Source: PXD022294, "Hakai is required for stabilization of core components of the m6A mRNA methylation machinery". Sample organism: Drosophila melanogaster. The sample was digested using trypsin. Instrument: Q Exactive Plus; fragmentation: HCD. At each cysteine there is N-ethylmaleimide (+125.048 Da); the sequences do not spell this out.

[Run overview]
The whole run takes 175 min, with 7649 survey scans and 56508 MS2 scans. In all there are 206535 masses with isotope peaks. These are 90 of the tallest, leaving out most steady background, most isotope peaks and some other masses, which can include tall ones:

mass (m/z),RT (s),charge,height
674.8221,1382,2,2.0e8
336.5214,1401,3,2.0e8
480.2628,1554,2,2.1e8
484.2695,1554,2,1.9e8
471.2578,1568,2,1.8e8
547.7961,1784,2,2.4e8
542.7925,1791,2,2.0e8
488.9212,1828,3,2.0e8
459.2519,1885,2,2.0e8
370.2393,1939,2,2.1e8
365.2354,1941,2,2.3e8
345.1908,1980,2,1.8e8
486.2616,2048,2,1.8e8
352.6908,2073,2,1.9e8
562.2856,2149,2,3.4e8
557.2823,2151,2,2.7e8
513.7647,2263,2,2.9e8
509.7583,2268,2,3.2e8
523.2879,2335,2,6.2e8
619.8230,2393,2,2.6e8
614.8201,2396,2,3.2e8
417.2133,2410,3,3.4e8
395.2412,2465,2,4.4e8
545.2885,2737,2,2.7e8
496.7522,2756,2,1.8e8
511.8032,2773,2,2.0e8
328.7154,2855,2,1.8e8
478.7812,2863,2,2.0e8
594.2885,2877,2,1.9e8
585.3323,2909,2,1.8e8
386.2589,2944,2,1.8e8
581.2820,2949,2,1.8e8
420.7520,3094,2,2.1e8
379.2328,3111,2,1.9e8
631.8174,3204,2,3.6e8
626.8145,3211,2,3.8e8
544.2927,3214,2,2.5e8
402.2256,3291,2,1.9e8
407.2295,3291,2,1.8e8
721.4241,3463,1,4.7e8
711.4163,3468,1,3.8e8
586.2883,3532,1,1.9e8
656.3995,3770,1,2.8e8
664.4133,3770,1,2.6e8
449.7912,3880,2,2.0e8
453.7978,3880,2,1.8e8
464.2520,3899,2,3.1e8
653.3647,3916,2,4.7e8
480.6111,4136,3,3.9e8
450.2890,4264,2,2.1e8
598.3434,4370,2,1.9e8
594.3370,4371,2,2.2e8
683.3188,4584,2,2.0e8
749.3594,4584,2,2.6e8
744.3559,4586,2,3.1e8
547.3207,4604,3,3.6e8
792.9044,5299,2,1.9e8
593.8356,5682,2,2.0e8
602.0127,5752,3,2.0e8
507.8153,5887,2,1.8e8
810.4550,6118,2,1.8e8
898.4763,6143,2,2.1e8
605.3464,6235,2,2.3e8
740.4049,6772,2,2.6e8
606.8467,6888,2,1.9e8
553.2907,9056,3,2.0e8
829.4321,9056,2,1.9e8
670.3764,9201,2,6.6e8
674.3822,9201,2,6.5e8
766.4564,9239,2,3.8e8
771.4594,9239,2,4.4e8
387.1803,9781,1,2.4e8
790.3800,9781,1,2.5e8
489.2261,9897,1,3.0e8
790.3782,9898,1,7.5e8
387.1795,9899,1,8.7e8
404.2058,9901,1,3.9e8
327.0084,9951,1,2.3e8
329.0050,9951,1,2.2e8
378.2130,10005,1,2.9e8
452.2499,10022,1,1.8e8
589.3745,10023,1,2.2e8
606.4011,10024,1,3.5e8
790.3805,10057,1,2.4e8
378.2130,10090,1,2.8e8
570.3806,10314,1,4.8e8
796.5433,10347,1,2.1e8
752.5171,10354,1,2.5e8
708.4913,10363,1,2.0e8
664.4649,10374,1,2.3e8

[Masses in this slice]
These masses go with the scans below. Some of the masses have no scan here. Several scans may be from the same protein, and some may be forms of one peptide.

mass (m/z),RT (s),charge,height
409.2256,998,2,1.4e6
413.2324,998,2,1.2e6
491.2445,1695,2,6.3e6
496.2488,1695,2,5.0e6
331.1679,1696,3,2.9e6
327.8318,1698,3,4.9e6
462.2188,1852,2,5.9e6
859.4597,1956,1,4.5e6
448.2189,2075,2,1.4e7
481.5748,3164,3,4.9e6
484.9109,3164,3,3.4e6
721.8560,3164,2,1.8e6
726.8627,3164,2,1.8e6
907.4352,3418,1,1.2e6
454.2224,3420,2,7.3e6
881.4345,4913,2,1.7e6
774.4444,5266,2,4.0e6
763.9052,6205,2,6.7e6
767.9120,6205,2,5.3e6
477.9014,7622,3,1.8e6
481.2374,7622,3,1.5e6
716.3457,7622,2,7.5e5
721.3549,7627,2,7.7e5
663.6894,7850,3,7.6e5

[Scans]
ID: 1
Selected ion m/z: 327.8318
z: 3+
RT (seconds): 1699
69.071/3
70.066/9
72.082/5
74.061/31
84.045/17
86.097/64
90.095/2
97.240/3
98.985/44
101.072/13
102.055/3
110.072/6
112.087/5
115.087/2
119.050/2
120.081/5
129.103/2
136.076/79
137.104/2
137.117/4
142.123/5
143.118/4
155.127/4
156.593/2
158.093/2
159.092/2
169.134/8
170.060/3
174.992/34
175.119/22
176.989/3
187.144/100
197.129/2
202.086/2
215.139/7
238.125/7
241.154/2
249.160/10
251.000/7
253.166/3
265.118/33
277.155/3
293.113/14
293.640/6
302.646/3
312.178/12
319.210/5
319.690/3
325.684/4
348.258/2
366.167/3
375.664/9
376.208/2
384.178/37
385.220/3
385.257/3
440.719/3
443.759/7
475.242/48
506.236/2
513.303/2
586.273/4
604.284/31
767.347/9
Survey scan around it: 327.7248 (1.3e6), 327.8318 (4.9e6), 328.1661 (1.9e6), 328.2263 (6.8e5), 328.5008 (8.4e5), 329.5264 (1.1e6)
Candidates:
- TIYEYHR, 0.99
Source protein: LD40707p (l(1)G0289, Q9W2V9)
Interpreted peaks: a1+ 74.061, immonium E-H2O 84.045, immonium L/I 86.097, immonium E 102.055, immonium H 110.072, immonium R-NH3 112.087, immonium Y 136.076, y2++ 156.593, y1-NH3+ 158.093, y1+ 175.119, a2+ 187.144, b2-H2O+ 197.129, b2+ 215.139, y3++ 238.125, int. IY-CO 249.160, int. YE-CO 265.118, int. IY 277.155, int. YE 293.113, y4-H2O++ 293.640, y4++ 302.646, y2+ 312.178, y5-NH3++ 375.664, y5++ 384.178, y6++ 440.719, y3+ 475.242, y4-H2O+ 586.273, y4+ 604.284, y5+ 767.347

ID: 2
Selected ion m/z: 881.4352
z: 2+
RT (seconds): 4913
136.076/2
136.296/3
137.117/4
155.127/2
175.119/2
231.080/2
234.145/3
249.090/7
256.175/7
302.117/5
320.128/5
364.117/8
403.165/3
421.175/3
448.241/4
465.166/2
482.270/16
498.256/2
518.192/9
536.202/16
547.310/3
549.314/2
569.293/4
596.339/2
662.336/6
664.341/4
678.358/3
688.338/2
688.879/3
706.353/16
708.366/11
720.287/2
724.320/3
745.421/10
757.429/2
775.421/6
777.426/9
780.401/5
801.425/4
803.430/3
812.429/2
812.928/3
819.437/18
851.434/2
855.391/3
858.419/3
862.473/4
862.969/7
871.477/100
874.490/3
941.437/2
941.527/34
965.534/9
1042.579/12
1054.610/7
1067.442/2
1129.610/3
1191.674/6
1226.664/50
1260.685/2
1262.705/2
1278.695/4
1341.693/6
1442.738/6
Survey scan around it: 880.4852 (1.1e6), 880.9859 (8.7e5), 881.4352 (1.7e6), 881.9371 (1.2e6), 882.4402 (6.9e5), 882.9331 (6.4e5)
Candidates:
- ATM[+15.9949]TDPSPAVIDVDVSK, 0.99
Source protein: LD40707p (l(1)G0289, Q9W2V9)
Interpreted peaks: y2+ 234.145, b3-H2O+ 302.117, b3+ 320.128, int. M[+15.9949]TD 364.117, b4-H2O+ 403.165, b4+ 421.175, y4+ 448.241, int. TM[+15.9949]TD 465.166, b5-H2O+ 518.192, b5+ 536.202, y5+ 547.310, y6+ 662.336, b7+ 720.287, y7+ 775.421, y8+ 874.490, y10+ 1042.579, y11+ 1129.610, y12+ 1226.664, y13+ 1341.693, y14+ 1442.738

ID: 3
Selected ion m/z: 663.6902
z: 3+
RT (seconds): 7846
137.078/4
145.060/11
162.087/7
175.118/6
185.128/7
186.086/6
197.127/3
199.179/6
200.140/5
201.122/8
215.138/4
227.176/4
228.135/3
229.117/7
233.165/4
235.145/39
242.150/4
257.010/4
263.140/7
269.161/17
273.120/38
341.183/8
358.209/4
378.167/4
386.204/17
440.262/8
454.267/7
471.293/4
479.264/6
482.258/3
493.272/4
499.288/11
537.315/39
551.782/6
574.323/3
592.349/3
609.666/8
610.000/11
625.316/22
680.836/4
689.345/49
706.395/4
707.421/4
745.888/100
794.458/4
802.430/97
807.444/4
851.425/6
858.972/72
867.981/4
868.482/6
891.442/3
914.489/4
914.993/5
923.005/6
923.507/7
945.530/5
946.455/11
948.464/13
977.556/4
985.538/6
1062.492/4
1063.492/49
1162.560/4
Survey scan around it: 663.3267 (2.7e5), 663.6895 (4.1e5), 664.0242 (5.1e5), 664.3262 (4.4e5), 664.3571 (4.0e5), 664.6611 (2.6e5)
Candidates:
- SGQLLIQFRPSQWSWR, 0.99
Source protein: LD40707p (l(1)G0289, Q9W2V9)
Interpreted peaks: b2+ 145.060, y1+ 175.118, int. GQ 186.086, int. LL-CO 199.179, int. LL 227.176, int. QL 242.150, b3+ 273.120, a4+ 358.209, b4+ 386.204, a5+ 471.293, b5-NH3+ 482.258, b5+ 499.288, y8++ 551.782, y9++ 625.316, y10-NH3++ 680.836, y10++ 689.345, y11++ 745.888, y12++ 802.430, y13++ 858.972, y14-NH3++ 914.489, y14-NH3++ M+1 914.993, y14++ 923.005, y14++ M+1 923.507, y7+ 946.455

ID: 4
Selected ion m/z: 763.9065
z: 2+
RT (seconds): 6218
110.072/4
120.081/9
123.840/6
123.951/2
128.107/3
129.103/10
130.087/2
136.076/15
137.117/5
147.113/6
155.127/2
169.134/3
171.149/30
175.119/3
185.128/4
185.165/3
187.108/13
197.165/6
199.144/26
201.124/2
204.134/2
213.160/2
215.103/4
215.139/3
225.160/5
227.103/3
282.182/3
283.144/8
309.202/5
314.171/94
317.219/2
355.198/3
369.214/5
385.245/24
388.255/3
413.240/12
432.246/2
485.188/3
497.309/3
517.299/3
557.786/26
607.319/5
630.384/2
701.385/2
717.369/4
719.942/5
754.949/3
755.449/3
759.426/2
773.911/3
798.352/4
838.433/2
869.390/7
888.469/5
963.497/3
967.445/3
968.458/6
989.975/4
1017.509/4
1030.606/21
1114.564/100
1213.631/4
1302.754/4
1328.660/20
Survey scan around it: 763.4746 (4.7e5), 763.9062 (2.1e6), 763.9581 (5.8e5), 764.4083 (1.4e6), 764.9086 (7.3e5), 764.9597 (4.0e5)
Candidates:
- VVDVPEEEIEAAVK, 0.99
Source protein: LD40707p (l(1)G0289, Q9W2V9)
Interpreted peaks: y1-H2O+ 129.103, y1-NH3+ 130.087, y1+ 147.113, a2+ 171.149, int. VD-CO 187.108, b2+ 199.144, int. VD 215.103, int. PE 227.103, b3+ 314.171, y3+ 317.219, a4+ 385.245, y4+ 388.255, b4+ 413.240, int. PEEE 485.188, y5+ 517.299, y10++ 557.786, y11++ 607.319, y6+ 630.384, y7+ 759.426, y8+ 888.469, y9+ 1017.509, y10+ 1114.564, y11+ 1213.631, y12+ 1328.660

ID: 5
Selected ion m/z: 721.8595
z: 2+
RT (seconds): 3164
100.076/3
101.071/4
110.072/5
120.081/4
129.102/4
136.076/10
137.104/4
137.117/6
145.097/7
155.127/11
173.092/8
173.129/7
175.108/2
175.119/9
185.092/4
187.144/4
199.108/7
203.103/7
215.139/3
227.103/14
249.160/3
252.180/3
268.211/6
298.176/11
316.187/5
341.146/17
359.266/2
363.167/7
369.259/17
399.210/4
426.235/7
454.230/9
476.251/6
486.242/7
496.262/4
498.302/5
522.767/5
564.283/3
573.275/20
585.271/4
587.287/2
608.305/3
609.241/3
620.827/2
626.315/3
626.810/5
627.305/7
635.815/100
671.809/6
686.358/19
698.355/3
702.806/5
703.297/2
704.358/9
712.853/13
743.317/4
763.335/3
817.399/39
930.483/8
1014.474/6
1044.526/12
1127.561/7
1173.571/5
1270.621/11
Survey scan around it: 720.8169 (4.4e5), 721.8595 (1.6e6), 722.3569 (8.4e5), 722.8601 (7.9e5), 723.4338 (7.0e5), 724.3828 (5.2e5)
Candidates:
- ATPENIMLSSSHR, 0.99
Source protein: LD40707p (l(1)G0289, Q9W2V9)
Interpreted peaks: immonium H 110.072, a2+ 145.097, b2+ 173.092, y1+ 175.119, int. TP 199.108, int. PE 227.103, int. PEN 341.146, y3+ 399.210, int. PENI 454.230, y4+ 486.242, y9++ 522.767, y5+ 573.275, int. PENIM 585.271, y10++ 587.287, b6-H2O+ 608.305, b6+ 626.315, y11-H2O++ 626.810, y11-NH3++ 627.305, y11++ 635.815, y6+ 686.358, int. PENIML 698.355, precursor-H2O++ 712.853, y7+ 817.399, y8+ 930.483, y9+ 1044.526, y10+ 1173.571, y11+ 1270.621

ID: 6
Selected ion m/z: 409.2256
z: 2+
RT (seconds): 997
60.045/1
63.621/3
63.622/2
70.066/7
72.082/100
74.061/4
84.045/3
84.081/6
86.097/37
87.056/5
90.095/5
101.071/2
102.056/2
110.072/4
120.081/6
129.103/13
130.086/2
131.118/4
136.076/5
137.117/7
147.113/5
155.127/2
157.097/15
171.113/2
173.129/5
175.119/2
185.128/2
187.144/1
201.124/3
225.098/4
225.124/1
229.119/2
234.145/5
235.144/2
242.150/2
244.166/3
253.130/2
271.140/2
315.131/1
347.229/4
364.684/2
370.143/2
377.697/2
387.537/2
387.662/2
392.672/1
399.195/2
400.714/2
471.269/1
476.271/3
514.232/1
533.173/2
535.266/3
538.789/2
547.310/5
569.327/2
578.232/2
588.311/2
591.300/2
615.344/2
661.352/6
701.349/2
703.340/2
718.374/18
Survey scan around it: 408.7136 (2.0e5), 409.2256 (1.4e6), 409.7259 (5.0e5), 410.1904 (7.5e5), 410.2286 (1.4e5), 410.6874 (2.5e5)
Candidates:
- VGNAELSK, 0.99
Source protein: LD40707p (l(1)G0289, Q9W2V9)
Interpreted peaks: immonium S 60.045, immonium V 72.082, immonium E-H2O 84.045, immonium K-NH3 84.081, immonium L/I 86.097, immonium N 87.056, immonium E 102.056, a2+ 129.103, y1-NH3+ 130.086, y1+ 147.113, b2+ 157.097, int. LS-CO 173.129, int. LS 201.124, y2+ 234.145, b3-H2O+ 253.130, b3+ 271.140, int. NAE 315.131, y3+ 347.229, precursor-NH3++ 400.714, y4+ 476.271, y5+ 547.310, y6+ 661.352, y7-NH3+ 701.349, y7+ 718.374

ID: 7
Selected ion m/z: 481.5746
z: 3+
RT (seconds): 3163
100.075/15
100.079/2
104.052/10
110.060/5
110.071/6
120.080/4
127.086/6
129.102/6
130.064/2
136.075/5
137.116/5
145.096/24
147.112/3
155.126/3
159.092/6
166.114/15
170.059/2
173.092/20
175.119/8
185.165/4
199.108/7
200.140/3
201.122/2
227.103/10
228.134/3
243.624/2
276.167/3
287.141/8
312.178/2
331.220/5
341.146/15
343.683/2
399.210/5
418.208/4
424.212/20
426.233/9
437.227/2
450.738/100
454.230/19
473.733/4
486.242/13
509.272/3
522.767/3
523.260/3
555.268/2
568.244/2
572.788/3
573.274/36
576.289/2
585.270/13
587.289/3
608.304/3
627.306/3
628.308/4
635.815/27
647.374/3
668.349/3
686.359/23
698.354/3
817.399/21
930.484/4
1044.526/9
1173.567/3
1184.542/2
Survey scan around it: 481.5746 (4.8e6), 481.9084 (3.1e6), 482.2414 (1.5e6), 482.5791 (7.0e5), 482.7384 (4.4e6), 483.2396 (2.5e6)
The same neutral mass as scan 5, in a different charge state and at about the same time. Recurring here: that scan's y6+, y7+, y8+, y9+, y9++, y10+, y10++ and y11++.
Candidates:
- ATPENIMLSSSHR, 0.99
Source protein: LD40707p (l(1)G0289, Q9W2V9)
Interpreted peaks: immonium M 104.052, immonium H 110.071, a2+ 145.096, b2+ 173.092, y1+ 175.119, int. TP 199.108, int. NI-CO 200.140, int. LS 201.122, int. PE 227.103, int. NI 228.134, y4++ 243.624, y5++ 287.141, y2+ 312.178, int. PEN 341.146, y6++ 343.683, y3+ 399.210, y11+++ 424.212, int. PENI 454.230, y4+ 486.242, y9++ 522.767, y5-H2O+ 555.268, y5+ 573.274, int. PENIM 585.270, y10++ 587.289, b6-H2O+ 608.304, y11-NH3++ 627.306, y11++ 635.815, y6-H2O+ 668.349, y6+ 686.359, int. PENIML 698.354, y7+ 817.399, y8+ 930.484, y9+ 1044.526, y10+ 1173.567

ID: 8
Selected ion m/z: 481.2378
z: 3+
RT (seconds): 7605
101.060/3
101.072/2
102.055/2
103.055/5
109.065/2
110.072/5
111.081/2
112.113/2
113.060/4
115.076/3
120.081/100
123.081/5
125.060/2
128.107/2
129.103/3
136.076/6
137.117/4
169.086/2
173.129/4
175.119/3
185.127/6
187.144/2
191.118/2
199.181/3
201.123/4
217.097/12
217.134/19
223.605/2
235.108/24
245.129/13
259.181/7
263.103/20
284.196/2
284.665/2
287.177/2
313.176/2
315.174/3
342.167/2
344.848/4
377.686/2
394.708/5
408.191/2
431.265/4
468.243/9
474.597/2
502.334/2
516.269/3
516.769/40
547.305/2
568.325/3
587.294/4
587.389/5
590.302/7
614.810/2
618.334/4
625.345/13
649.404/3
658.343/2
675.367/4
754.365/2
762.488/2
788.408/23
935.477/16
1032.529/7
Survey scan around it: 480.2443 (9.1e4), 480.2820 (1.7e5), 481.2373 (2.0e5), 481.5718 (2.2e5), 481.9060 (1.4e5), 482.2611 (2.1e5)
Candidates:
- FDFPFYGHFVR[+10.0083], 0.99
Source protein: LD40707p (l(1)G0289, Q9W2V9)
Interpreted peaks: immonium H 110.072, immonium F 120.081, immonium Y 136.076, y1+ 185.127, int. FP-CO 217.134, a2+ 235.108, int. FP 245.129, b2+ 263.103, y2+ 284.196, y4++ 284.665, y5++ 313.176, y8+++ 344.848, y6++ 394.708, int. PFY 408.191, y3+ 431.265, y7++ 468.243, y8++ 516.769, y4+ 568.325, y9++ 590.302, y5+ 625.345, y6+ 788.408, y7+ 935.477, y8+ 1032.529

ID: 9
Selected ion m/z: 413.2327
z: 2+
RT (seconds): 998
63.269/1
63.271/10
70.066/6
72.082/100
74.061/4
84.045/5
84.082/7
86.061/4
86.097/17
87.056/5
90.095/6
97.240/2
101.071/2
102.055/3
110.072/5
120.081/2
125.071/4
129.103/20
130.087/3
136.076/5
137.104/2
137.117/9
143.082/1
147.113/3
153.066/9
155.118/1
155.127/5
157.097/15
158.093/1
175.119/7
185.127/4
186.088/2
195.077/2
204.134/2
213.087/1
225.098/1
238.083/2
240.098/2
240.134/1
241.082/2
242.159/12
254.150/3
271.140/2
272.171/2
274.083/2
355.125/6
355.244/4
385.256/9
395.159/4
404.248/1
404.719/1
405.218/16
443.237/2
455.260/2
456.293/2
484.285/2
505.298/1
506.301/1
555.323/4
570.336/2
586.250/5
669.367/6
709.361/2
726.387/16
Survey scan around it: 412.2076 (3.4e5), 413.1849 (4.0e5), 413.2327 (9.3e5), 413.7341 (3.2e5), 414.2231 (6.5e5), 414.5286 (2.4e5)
Relative to scan 6, the neutral mass is about 8.01 Da heavier. The peaks in common include that scan's b2+ and b3+. Shifted by that mass: scan 6's y1+ to 155.127, y2+ to 242.159, y3+ to 355.244, y4+ to 484.285, y5+ to 555.323.
Candidates:
- VGNAELSK[+8.0142], 0.99
Source protein: LD40707p (l(1)G0289, Q9W2V9)
Interpreted peaks: immonium V 72.082, immonium E-H2O 84.045, immonium L/I 86.097, immonium N 87.056, immonium E 102.055, a2+ 129.103, y1-H2O+ 137.117, y1+ 155.127, b2+ 157.097, int. NA-CO 158.093, int. NA 186.088, y2+ 242.159, b3+ 271.140, y3+ 355.244, precursor-NH3++ 404.719, y4+ 484.285, y5+ 555.323, y6+ 669.367, y7-NH3+ 709.361, y7+ 726.387

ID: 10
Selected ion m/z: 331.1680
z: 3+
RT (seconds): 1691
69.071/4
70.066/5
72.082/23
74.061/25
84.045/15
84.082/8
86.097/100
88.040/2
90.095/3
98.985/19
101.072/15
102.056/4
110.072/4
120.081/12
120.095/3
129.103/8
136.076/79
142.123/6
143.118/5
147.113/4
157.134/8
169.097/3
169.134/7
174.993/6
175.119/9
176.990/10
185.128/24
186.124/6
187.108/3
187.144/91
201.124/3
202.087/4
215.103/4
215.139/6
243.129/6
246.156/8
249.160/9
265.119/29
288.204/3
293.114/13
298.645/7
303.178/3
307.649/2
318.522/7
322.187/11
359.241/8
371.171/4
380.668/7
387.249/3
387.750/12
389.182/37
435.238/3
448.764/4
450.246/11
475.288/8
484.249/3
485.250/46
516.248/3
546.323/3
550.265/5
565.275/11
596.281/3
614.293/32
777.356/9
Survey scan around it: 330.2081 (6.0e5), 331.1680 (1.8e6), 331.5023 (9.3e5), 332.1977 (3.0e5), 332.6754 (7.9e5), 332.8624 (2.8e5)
Against scan 1, this peptide measures about 10.01 Da heavier. Shared peaks include scan 1's b2+. Shifted by that mass, divided by the ion's charge: scan 1's y1+ to 185.128, y2+ to 322.187, y3+ to 485.250, y3++ to 243.129, y4+ to 614.293.
Candidates:
- TIYEYHR[+10.0083], 0.99
Source protein: LD40707p (l(1)G0289, Q9W2V9)
Interpreted peaks: a1+ 74.061, immonium E-H2O 84.045, immonium L/I 86.097, immonium E 102.056, immonium H 110.072, immonium Y 136.076, y1+ 185.128, a2+ 187.144, b2+ 215.139, y3++ 243.129, int. YE-CO 265.119, int. YE 293.114, y4-H2O++ 298.645, y4++ 307.649, y2+ 322.187, y5-NH3++ 380.668, y5++ 389.182, y3+ 485.250, y4-H2O+ 596.281, y4+ 614.293, y5+ 777.356

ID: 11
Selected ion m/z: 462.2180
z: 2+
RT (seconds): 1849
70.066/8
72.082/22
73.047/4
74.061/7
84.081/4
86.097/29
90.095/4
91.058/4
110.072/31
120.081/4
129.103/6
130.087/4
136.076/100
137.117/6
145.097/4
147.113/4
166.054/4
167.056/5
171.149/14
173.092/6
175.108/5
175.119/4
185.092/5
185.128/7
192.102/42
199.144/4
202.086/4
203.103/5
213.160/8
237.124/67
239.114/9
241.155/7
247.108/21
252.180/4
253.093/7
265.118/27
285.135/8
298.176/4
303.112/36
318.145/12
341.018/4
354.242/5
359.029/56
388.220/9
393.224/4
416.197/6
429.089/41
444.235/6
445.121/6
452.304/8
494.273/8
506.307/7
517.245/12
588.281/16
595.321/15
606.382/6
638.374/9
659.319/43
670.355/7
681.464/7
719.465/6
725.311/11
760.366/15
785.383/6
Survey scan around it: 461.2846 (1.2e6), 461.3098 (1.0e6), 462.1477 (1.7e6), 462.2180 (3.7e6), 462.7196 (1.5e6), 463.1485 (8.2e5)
Candidates:
- YTAATIHM[+15.9949], 0.99
Source protein: LD40707p (l(1)G0289, Q9W2V9)
Interpreted peaks: immonium T 74.061, immonium L/I 86.097, immonium H 110.072, immonium Y 136.076, int. TA-CO 145.097, y1+ 166.054, int. TA 173.092, a2+ 237.124, y2-CH4SO+ 239.114, b2-H2O+ 247.108, b2+ 265.118, y2+ 303.112, b3-H2O+ 318.145, y3+ 416.197, y4+ 517.245, y5+ 588.281, y6-CH4SO+ 595.321, y6+ 659.319, y7+ 760.366

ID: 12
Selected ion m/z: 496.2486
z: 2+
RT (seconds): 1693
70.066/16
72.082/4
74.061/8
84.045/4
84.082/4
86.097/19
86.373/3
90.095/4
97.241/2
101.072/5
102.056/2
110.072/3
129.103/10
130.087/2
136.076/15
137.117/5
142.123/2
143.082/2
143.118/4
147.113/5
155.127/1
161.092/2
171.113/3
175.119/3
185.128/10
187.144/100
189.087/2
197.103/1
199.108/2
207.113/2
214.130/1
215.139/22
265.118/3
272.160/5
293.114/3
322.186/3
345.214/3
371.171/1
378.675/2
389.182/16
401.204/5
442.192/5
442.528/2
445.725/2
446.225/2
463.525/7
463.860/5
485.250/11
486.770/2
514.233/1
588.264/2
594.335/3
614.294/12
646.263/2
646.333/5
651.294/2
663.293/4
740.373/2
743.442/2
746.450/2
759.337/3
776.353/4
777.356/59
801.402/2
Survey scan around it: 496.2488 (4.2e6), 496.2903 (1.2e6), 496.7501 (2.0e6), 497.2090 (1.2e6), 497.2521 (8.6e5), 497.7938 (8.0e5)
The same neutral mass as scan 10, at another charge and at about the same time. The peaks in common include that scan's b2+, y1+, y2+, y3+, y4+, y5+ and y5++.
Candidates:
- TIYEYHR[+10.0083], 0.99
Source protein: LD40707p (l(1)G0289, Q9W2V9)
Interpreted peaks: a1+ 74.061, immonium E-H2O 84.045, immonium L/I 86.097, immonium E 102.056, immonium H 110.072, immonium Y 136.076, y1+ 185.128, a2+ 187.144, b2+ 215.139, int. YE-CO 265.118, int. YE 293.114, y2+ 322.186, y5++ 389.182, y6++ 445.725, y6++ M+1 446.225, y3+ 485.250, y4+ 614.294, y5+ 777.356

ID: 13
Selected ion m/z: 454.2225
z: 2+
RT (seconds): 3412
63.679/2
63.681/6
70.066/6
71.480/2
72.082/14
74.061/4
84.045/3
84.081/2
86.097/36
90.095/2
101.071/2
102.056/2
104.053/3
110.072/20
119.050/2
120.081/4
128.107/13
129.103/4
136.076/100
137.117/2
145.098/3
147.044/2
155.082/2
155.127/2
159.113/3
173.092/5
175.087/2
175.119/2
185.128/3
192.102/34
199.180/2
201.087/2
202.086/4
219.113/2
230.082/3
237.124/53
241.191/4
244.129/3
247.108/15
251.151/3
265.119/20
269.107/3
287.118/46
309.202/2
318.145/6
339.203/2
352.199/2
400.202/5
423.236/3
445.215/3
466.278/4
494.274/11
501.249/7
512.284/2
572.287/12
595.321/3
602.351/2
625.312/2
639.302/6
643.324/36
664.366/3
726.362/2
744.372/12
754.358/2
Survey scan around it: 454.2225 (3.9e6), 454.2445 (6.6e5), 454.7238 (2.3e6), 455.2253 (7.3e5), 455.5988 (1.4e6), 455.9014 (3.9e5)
Against scan 11, the neutral mass is about 15.99 Da lighter. The peaks in common include that scan's b2+. Moved by the same mass: scan 11's y2+ to 287.118, y3+ to 400.202, y4+ to 501.249, y5+ to 572.287, y6+ to 643.324.
Candidates:
- YTAATIHM, 0.99
Source protein: LD40707p (l(1)G0289, Q9W2V9)
Interpreted peaks: immonium T 74.061, immonium L/I 86.097, immonium M 104.053, immonium H 110.072, immonium Y 136.076, int. TA-CO 145.098, int. TA-H2O 155.082, int. TA 173.092, a2+ 237.124, int. TAA 244.129, b2-H2O+ 247.108, int. IH 251.151, b2+ 265.119, y2-H2O+ 269.107, y2+ 287.118, b3-H2O+ 318.145, int. TIH 352.199, y3+ 400.202, int. ATIH 423.236, precursor-H2O++ 445.215, y4+ 501.249, y5+ 572.287, y6-H2O+ 625.312, y6+ 643.324, y7-H2O+ 726.362, y7+ 744.372

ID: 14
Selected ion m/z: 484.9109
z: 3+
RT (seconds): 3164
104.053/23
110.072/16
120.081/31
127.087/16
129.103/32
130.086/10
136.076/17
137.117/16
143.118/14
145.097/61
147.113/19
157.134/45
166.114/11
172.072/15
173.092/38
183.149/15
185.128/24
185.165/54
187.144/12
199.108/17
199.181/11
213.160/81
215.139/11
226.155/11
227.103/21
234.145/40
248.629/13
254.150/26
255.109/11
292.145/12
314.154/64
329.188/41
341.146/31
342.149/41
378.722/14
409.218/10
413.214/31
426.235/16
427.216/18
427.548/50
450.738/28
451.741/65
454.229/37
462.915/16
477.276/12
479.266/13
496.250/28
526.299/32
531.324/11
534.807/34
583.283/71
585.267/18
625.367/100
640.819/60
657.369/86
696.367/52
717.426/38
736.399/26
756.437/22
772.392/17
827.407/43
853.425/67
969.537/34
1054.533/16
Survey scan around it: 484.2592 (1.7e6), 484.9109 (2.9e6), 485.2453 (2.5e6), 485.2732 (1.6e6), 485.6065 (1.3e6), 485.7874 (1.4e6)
Relative to scan 5, the neutral mass is about 10.01 Da heavier. Shared peaks include that scan's b2+. Moved by the same mass: that scan's y1+ to 185.128, y3+ to 409.218, y4+ to 496.250, y5+ to 583.283, y6+ to 696.367.
Candidates:
- ATPENIMLSSSHR[+10.0083], 0.99
Source protein: LD40707p (l(1)G0289, Q9W2V9)
Interpreted peaks: immonium M 104.053, immonium H 110.072, a2+ 145.097, b2+ 173.092, y1+ 185.128, y4++ 248.629, y5++ 292.145, int. PEN 341.146, y3+ 409.218, y11+++ 427.548, int. PENI 454.229, y4+ 496.250, y5+ 583.283, int. PENIM 585.267, y11++ 640.819, y6+ 696.367, y7+ 827.407, y9+ 1054.533

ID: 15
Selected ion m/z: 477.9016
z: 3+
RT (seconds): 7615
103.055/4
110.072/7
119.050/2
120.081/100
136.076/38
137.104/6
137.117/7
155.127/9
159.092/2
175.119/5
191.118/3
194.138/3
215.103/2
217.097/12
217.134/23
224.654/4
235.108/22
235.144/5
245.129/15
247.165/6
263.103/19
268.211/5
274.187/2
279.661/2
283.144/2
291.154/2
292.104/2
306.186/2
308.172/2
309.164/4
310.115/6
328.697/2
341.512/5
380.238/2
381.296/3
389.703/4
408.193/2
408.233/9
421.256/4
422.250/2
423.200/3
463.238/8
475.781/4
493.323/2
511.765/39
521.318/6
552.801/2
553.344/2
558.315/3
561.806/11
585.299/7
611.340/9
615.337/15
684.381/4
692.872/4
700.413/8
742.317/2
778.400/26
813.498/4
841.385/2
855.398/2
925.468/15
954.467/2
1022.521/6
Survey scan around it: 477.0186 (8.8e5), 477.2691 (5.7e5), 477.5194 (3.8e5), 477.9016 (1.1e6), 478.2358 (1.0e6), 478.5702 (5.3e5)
Against scan 8, the neutral mass is about 10.01 Da lighter. The peaks in common include scan 8's b2+. Shifted by that mass, divided by the ion's charge: that scan's y1+ to 175.119, y2+ to 274.187, y3+ to 421.256, y4+ to 558.315, y4++ to 279.661.
Candidates:
- FDFPFYGHFVR, 0.99
Source protein: LD40707p (l(1)G0289, Q9W2V9)
Interpreted peaks: immonium H 110.072, immonium F 120.081, immonium Y 136.076, y1+ 175.119, int. FP-CO 217.134, a2+ 235.108, int. FP 245.129, b2+ 263.103, y2+ 274.187, y4++ 279.661, y5++ 308.172, y8+++ 341.512, y6++ 389.703, int. PFY 408.193, y3+ 421.256, y7++ 463.238, y8++ 511.765, y4+ 558.315, y9++ 585.299, y5+ 615.337, y6+ 778.400, y7+ 925.468, y8+ 1022.521

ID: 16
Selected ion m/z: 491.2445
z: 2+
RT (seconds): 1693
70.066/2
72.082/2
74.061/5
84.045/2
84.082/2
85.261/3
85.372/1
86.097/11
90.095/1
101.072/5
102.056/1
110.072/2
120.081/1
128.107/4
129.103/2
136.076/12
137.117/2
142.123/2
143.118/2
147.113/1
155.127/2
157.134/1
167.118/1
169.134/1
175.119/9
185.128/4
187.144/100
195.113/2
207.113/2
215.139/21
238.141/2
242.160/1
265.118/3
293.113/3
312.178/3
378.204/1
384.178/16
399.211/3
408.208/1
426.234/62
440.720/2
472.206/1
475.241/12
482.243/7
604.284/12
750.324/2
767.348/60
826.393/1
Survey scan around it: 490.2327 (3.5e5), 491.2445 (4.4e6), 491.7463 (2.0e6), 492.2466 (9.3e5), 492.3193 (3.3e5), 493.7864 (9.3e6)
Same neutral mass as scan 1, in a different charge state and at about the same time. Recurring here: that scan's b2+, y1+, y2+, y3+, y4+, y5+, y5++ and y6++.
Candidates:
- TIYEYHR, 0.99
Source protein: LD40707p (l(1)G0289, Q9W2V9)
Interpreted peaks: a1+ 74.061, immonium E-H2O 84.045, immonium L/I 86.097, immonium E 102.056, immonium H 110.072, immonium Y 136.076, y1+ 175.119, a2+ 187.144, b2+ 215.139, int. YE-CO 265.118, int. YE 293.113, y2+ 312.178, b3+ 378.204, y5++ 384.178, y6++ 440.720, y3+ 475.241, precursor-H2O++ 482.243, y4+ 604.284, y5-NH3+ 750.324, y5+ 767.348

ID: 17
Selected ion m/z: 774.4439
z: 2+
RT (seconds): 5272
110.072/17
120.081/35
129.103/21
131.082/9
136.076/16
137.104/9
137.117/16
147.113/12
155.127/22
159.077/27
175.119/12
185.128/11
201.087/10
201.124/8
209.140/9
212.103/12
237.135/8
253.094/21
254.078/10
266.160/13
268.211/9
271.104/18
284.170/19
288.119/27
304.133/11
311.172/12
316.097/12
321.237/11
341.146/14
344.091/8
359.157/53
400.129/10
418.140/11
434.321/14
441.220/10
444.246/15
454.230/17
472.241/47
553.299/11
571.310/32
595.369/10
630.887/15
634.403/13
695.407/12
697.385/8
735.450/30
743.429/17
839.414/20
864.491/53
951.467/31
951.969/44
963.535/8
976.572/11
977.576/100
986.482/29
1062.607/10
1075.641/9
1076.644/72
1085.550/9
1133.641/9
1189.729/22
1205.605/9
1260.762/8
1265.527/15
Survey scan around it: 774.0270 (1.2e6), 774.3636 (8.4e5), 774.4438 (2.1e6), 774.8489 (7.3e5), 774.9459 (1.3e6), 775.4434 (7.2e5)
Candidates: unidentified

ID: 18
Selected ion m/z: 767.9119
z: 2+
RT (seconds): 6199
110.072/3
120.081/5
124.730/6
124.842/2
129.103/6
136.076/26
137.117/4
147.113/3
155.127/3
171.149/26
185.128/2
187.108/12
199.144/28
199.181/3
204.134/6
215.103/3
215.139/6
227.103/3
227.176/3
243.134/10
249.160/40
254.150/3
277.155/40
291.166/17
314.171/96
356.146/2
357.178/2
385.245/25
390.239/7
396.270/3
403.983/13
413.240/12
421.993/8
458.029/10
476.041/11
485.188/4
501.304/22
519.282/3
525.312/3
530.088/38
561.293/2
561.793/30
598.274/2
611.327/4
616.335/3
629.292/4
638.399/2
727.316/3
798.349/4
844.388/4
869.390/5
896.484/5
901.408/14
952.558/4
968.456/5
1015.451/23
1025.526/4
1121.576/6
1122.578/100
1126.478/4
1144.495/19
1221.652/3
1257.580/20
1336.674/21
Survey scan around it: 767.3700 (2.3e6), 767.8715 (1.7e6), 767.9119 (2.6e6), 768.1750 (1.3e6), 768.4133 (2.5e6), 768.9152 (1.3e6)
Compared with scan 4, this peptide measures about 8.01 Da heavier. Recurring here: that scan's b2+, b3+ and b4+. Moved by the same mass: scan 4's y1+ to 155.127, y4+ to 396.270, y5+ to 525.312, y6+ to 638.399, y8+ to 896.484.
Candidates:
- VVDVPEEEIEAAVK[+8.0142], 0.99
Source protein: LD40707p (l(1)G0289, Q9W2V9)
Interpreted peaks: y1-H2O+ 137.117, y1+ 155.127, a2+ 171.149, int. VD-CO 187.108, b2+ 199.144, int. VD 215.103, int. EI-CO 215.139, int. PE 227.103, int. EI 243.134, b3+ 314.171, int. PEE 356.146, a4+ 385.245, y4+ 396.270, b4+ 413.240, int. PEEE 485.188, y5+ 525.312, y10++ 561.793, int. PEEEI 598.274, y11++ 611.327, y6+ 638.399, int. PEEEIE 727.316, y8+ 896.484, y9+ 1025.526, y10+ 1122.578, y11+ 1221.652, y12+ 1336.674

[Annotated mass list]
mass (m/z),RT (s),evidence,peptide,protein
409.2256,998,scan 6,VGNAELSK,LD40707p (Q9W2V9)
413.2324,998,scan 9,VGNAELSK[+8.0142],LD40707p (Q9W2V9)
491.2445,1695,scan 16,TIYEYHR,LD40707p (Q9W2V9)
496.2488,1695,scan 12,TIYEYHR[+10.0083],LD40707p (Q9W2V9)
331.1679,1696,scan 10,TIYEYHR[+10.0083],LD40707p (Q9W2V9)
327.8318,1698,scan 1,TIYEYHR,LD40707p (Q9W2V9)
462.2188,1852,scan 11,YTAATIHM[+15.9949],LD40707p (Q9W2V9)
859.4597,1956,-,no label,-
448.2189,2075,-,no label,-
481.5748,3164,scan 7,ATPENIMLSSSHR,LD40707p (Q9W2V9)
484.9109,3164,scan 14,ATPENIMLSSSHR[+10.0083],LD40707p (Q9W2V9)
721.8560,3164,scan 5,ATPENIMLSSSHR,LD40707p (Q9W2V9)
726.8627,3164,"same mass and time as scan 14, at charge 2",ATPENIMLSSSHR[+10.0083],LD40707p (Q9W2V9)
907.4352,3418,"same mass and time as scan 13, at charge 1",YTAATIHM,LD40707p (Q9W2V9)
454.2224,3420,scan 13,YTAATIHM,LD40707p (Q9W2V9)
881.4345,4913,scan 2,ATM[+15.9949]TDPSPAVIDVDVSK,LD40707p (Q9W2V9)
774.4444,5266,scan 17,no label,-
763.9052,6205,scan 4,VVDVPEEEIEAAVK,LD40707p (Q9W2V9)
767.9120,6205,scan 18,VVDVPEEEIEAAVK[+8.0142],LD40707p (Q9W2V9)
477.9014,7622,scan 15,FDFPFYGHFVR,LD40707p (Q9W2V9)
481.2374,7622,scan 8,FDFPFYGHFVR[+10.0083],LD40707p (Q9W2V9)
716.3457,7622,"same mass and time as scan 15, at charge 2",FDFPFYGHFVR,LD40707p (Q9W2V9)
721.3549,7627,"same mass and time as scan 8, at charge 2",FDFPFYGHFVR[+10.0083],LD40707p (Q9W2V9)
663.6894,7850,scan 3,SGQLLIQFRPSQWSWR,LD40707p (Q9W2V9)

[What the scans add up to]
- Scans 1, 2, 3, 4, 5, 6, 7, 8, 9, 10, 11, 12, 13, 14, 15, 16 and 18: 8 peptides of LD40707p (l(1)G0289, Q9W2V9). These scans cover residues 175-205, 239-251, 260-270, 394-400, 551-558, 597-612 and 618-625 of its 625 residues.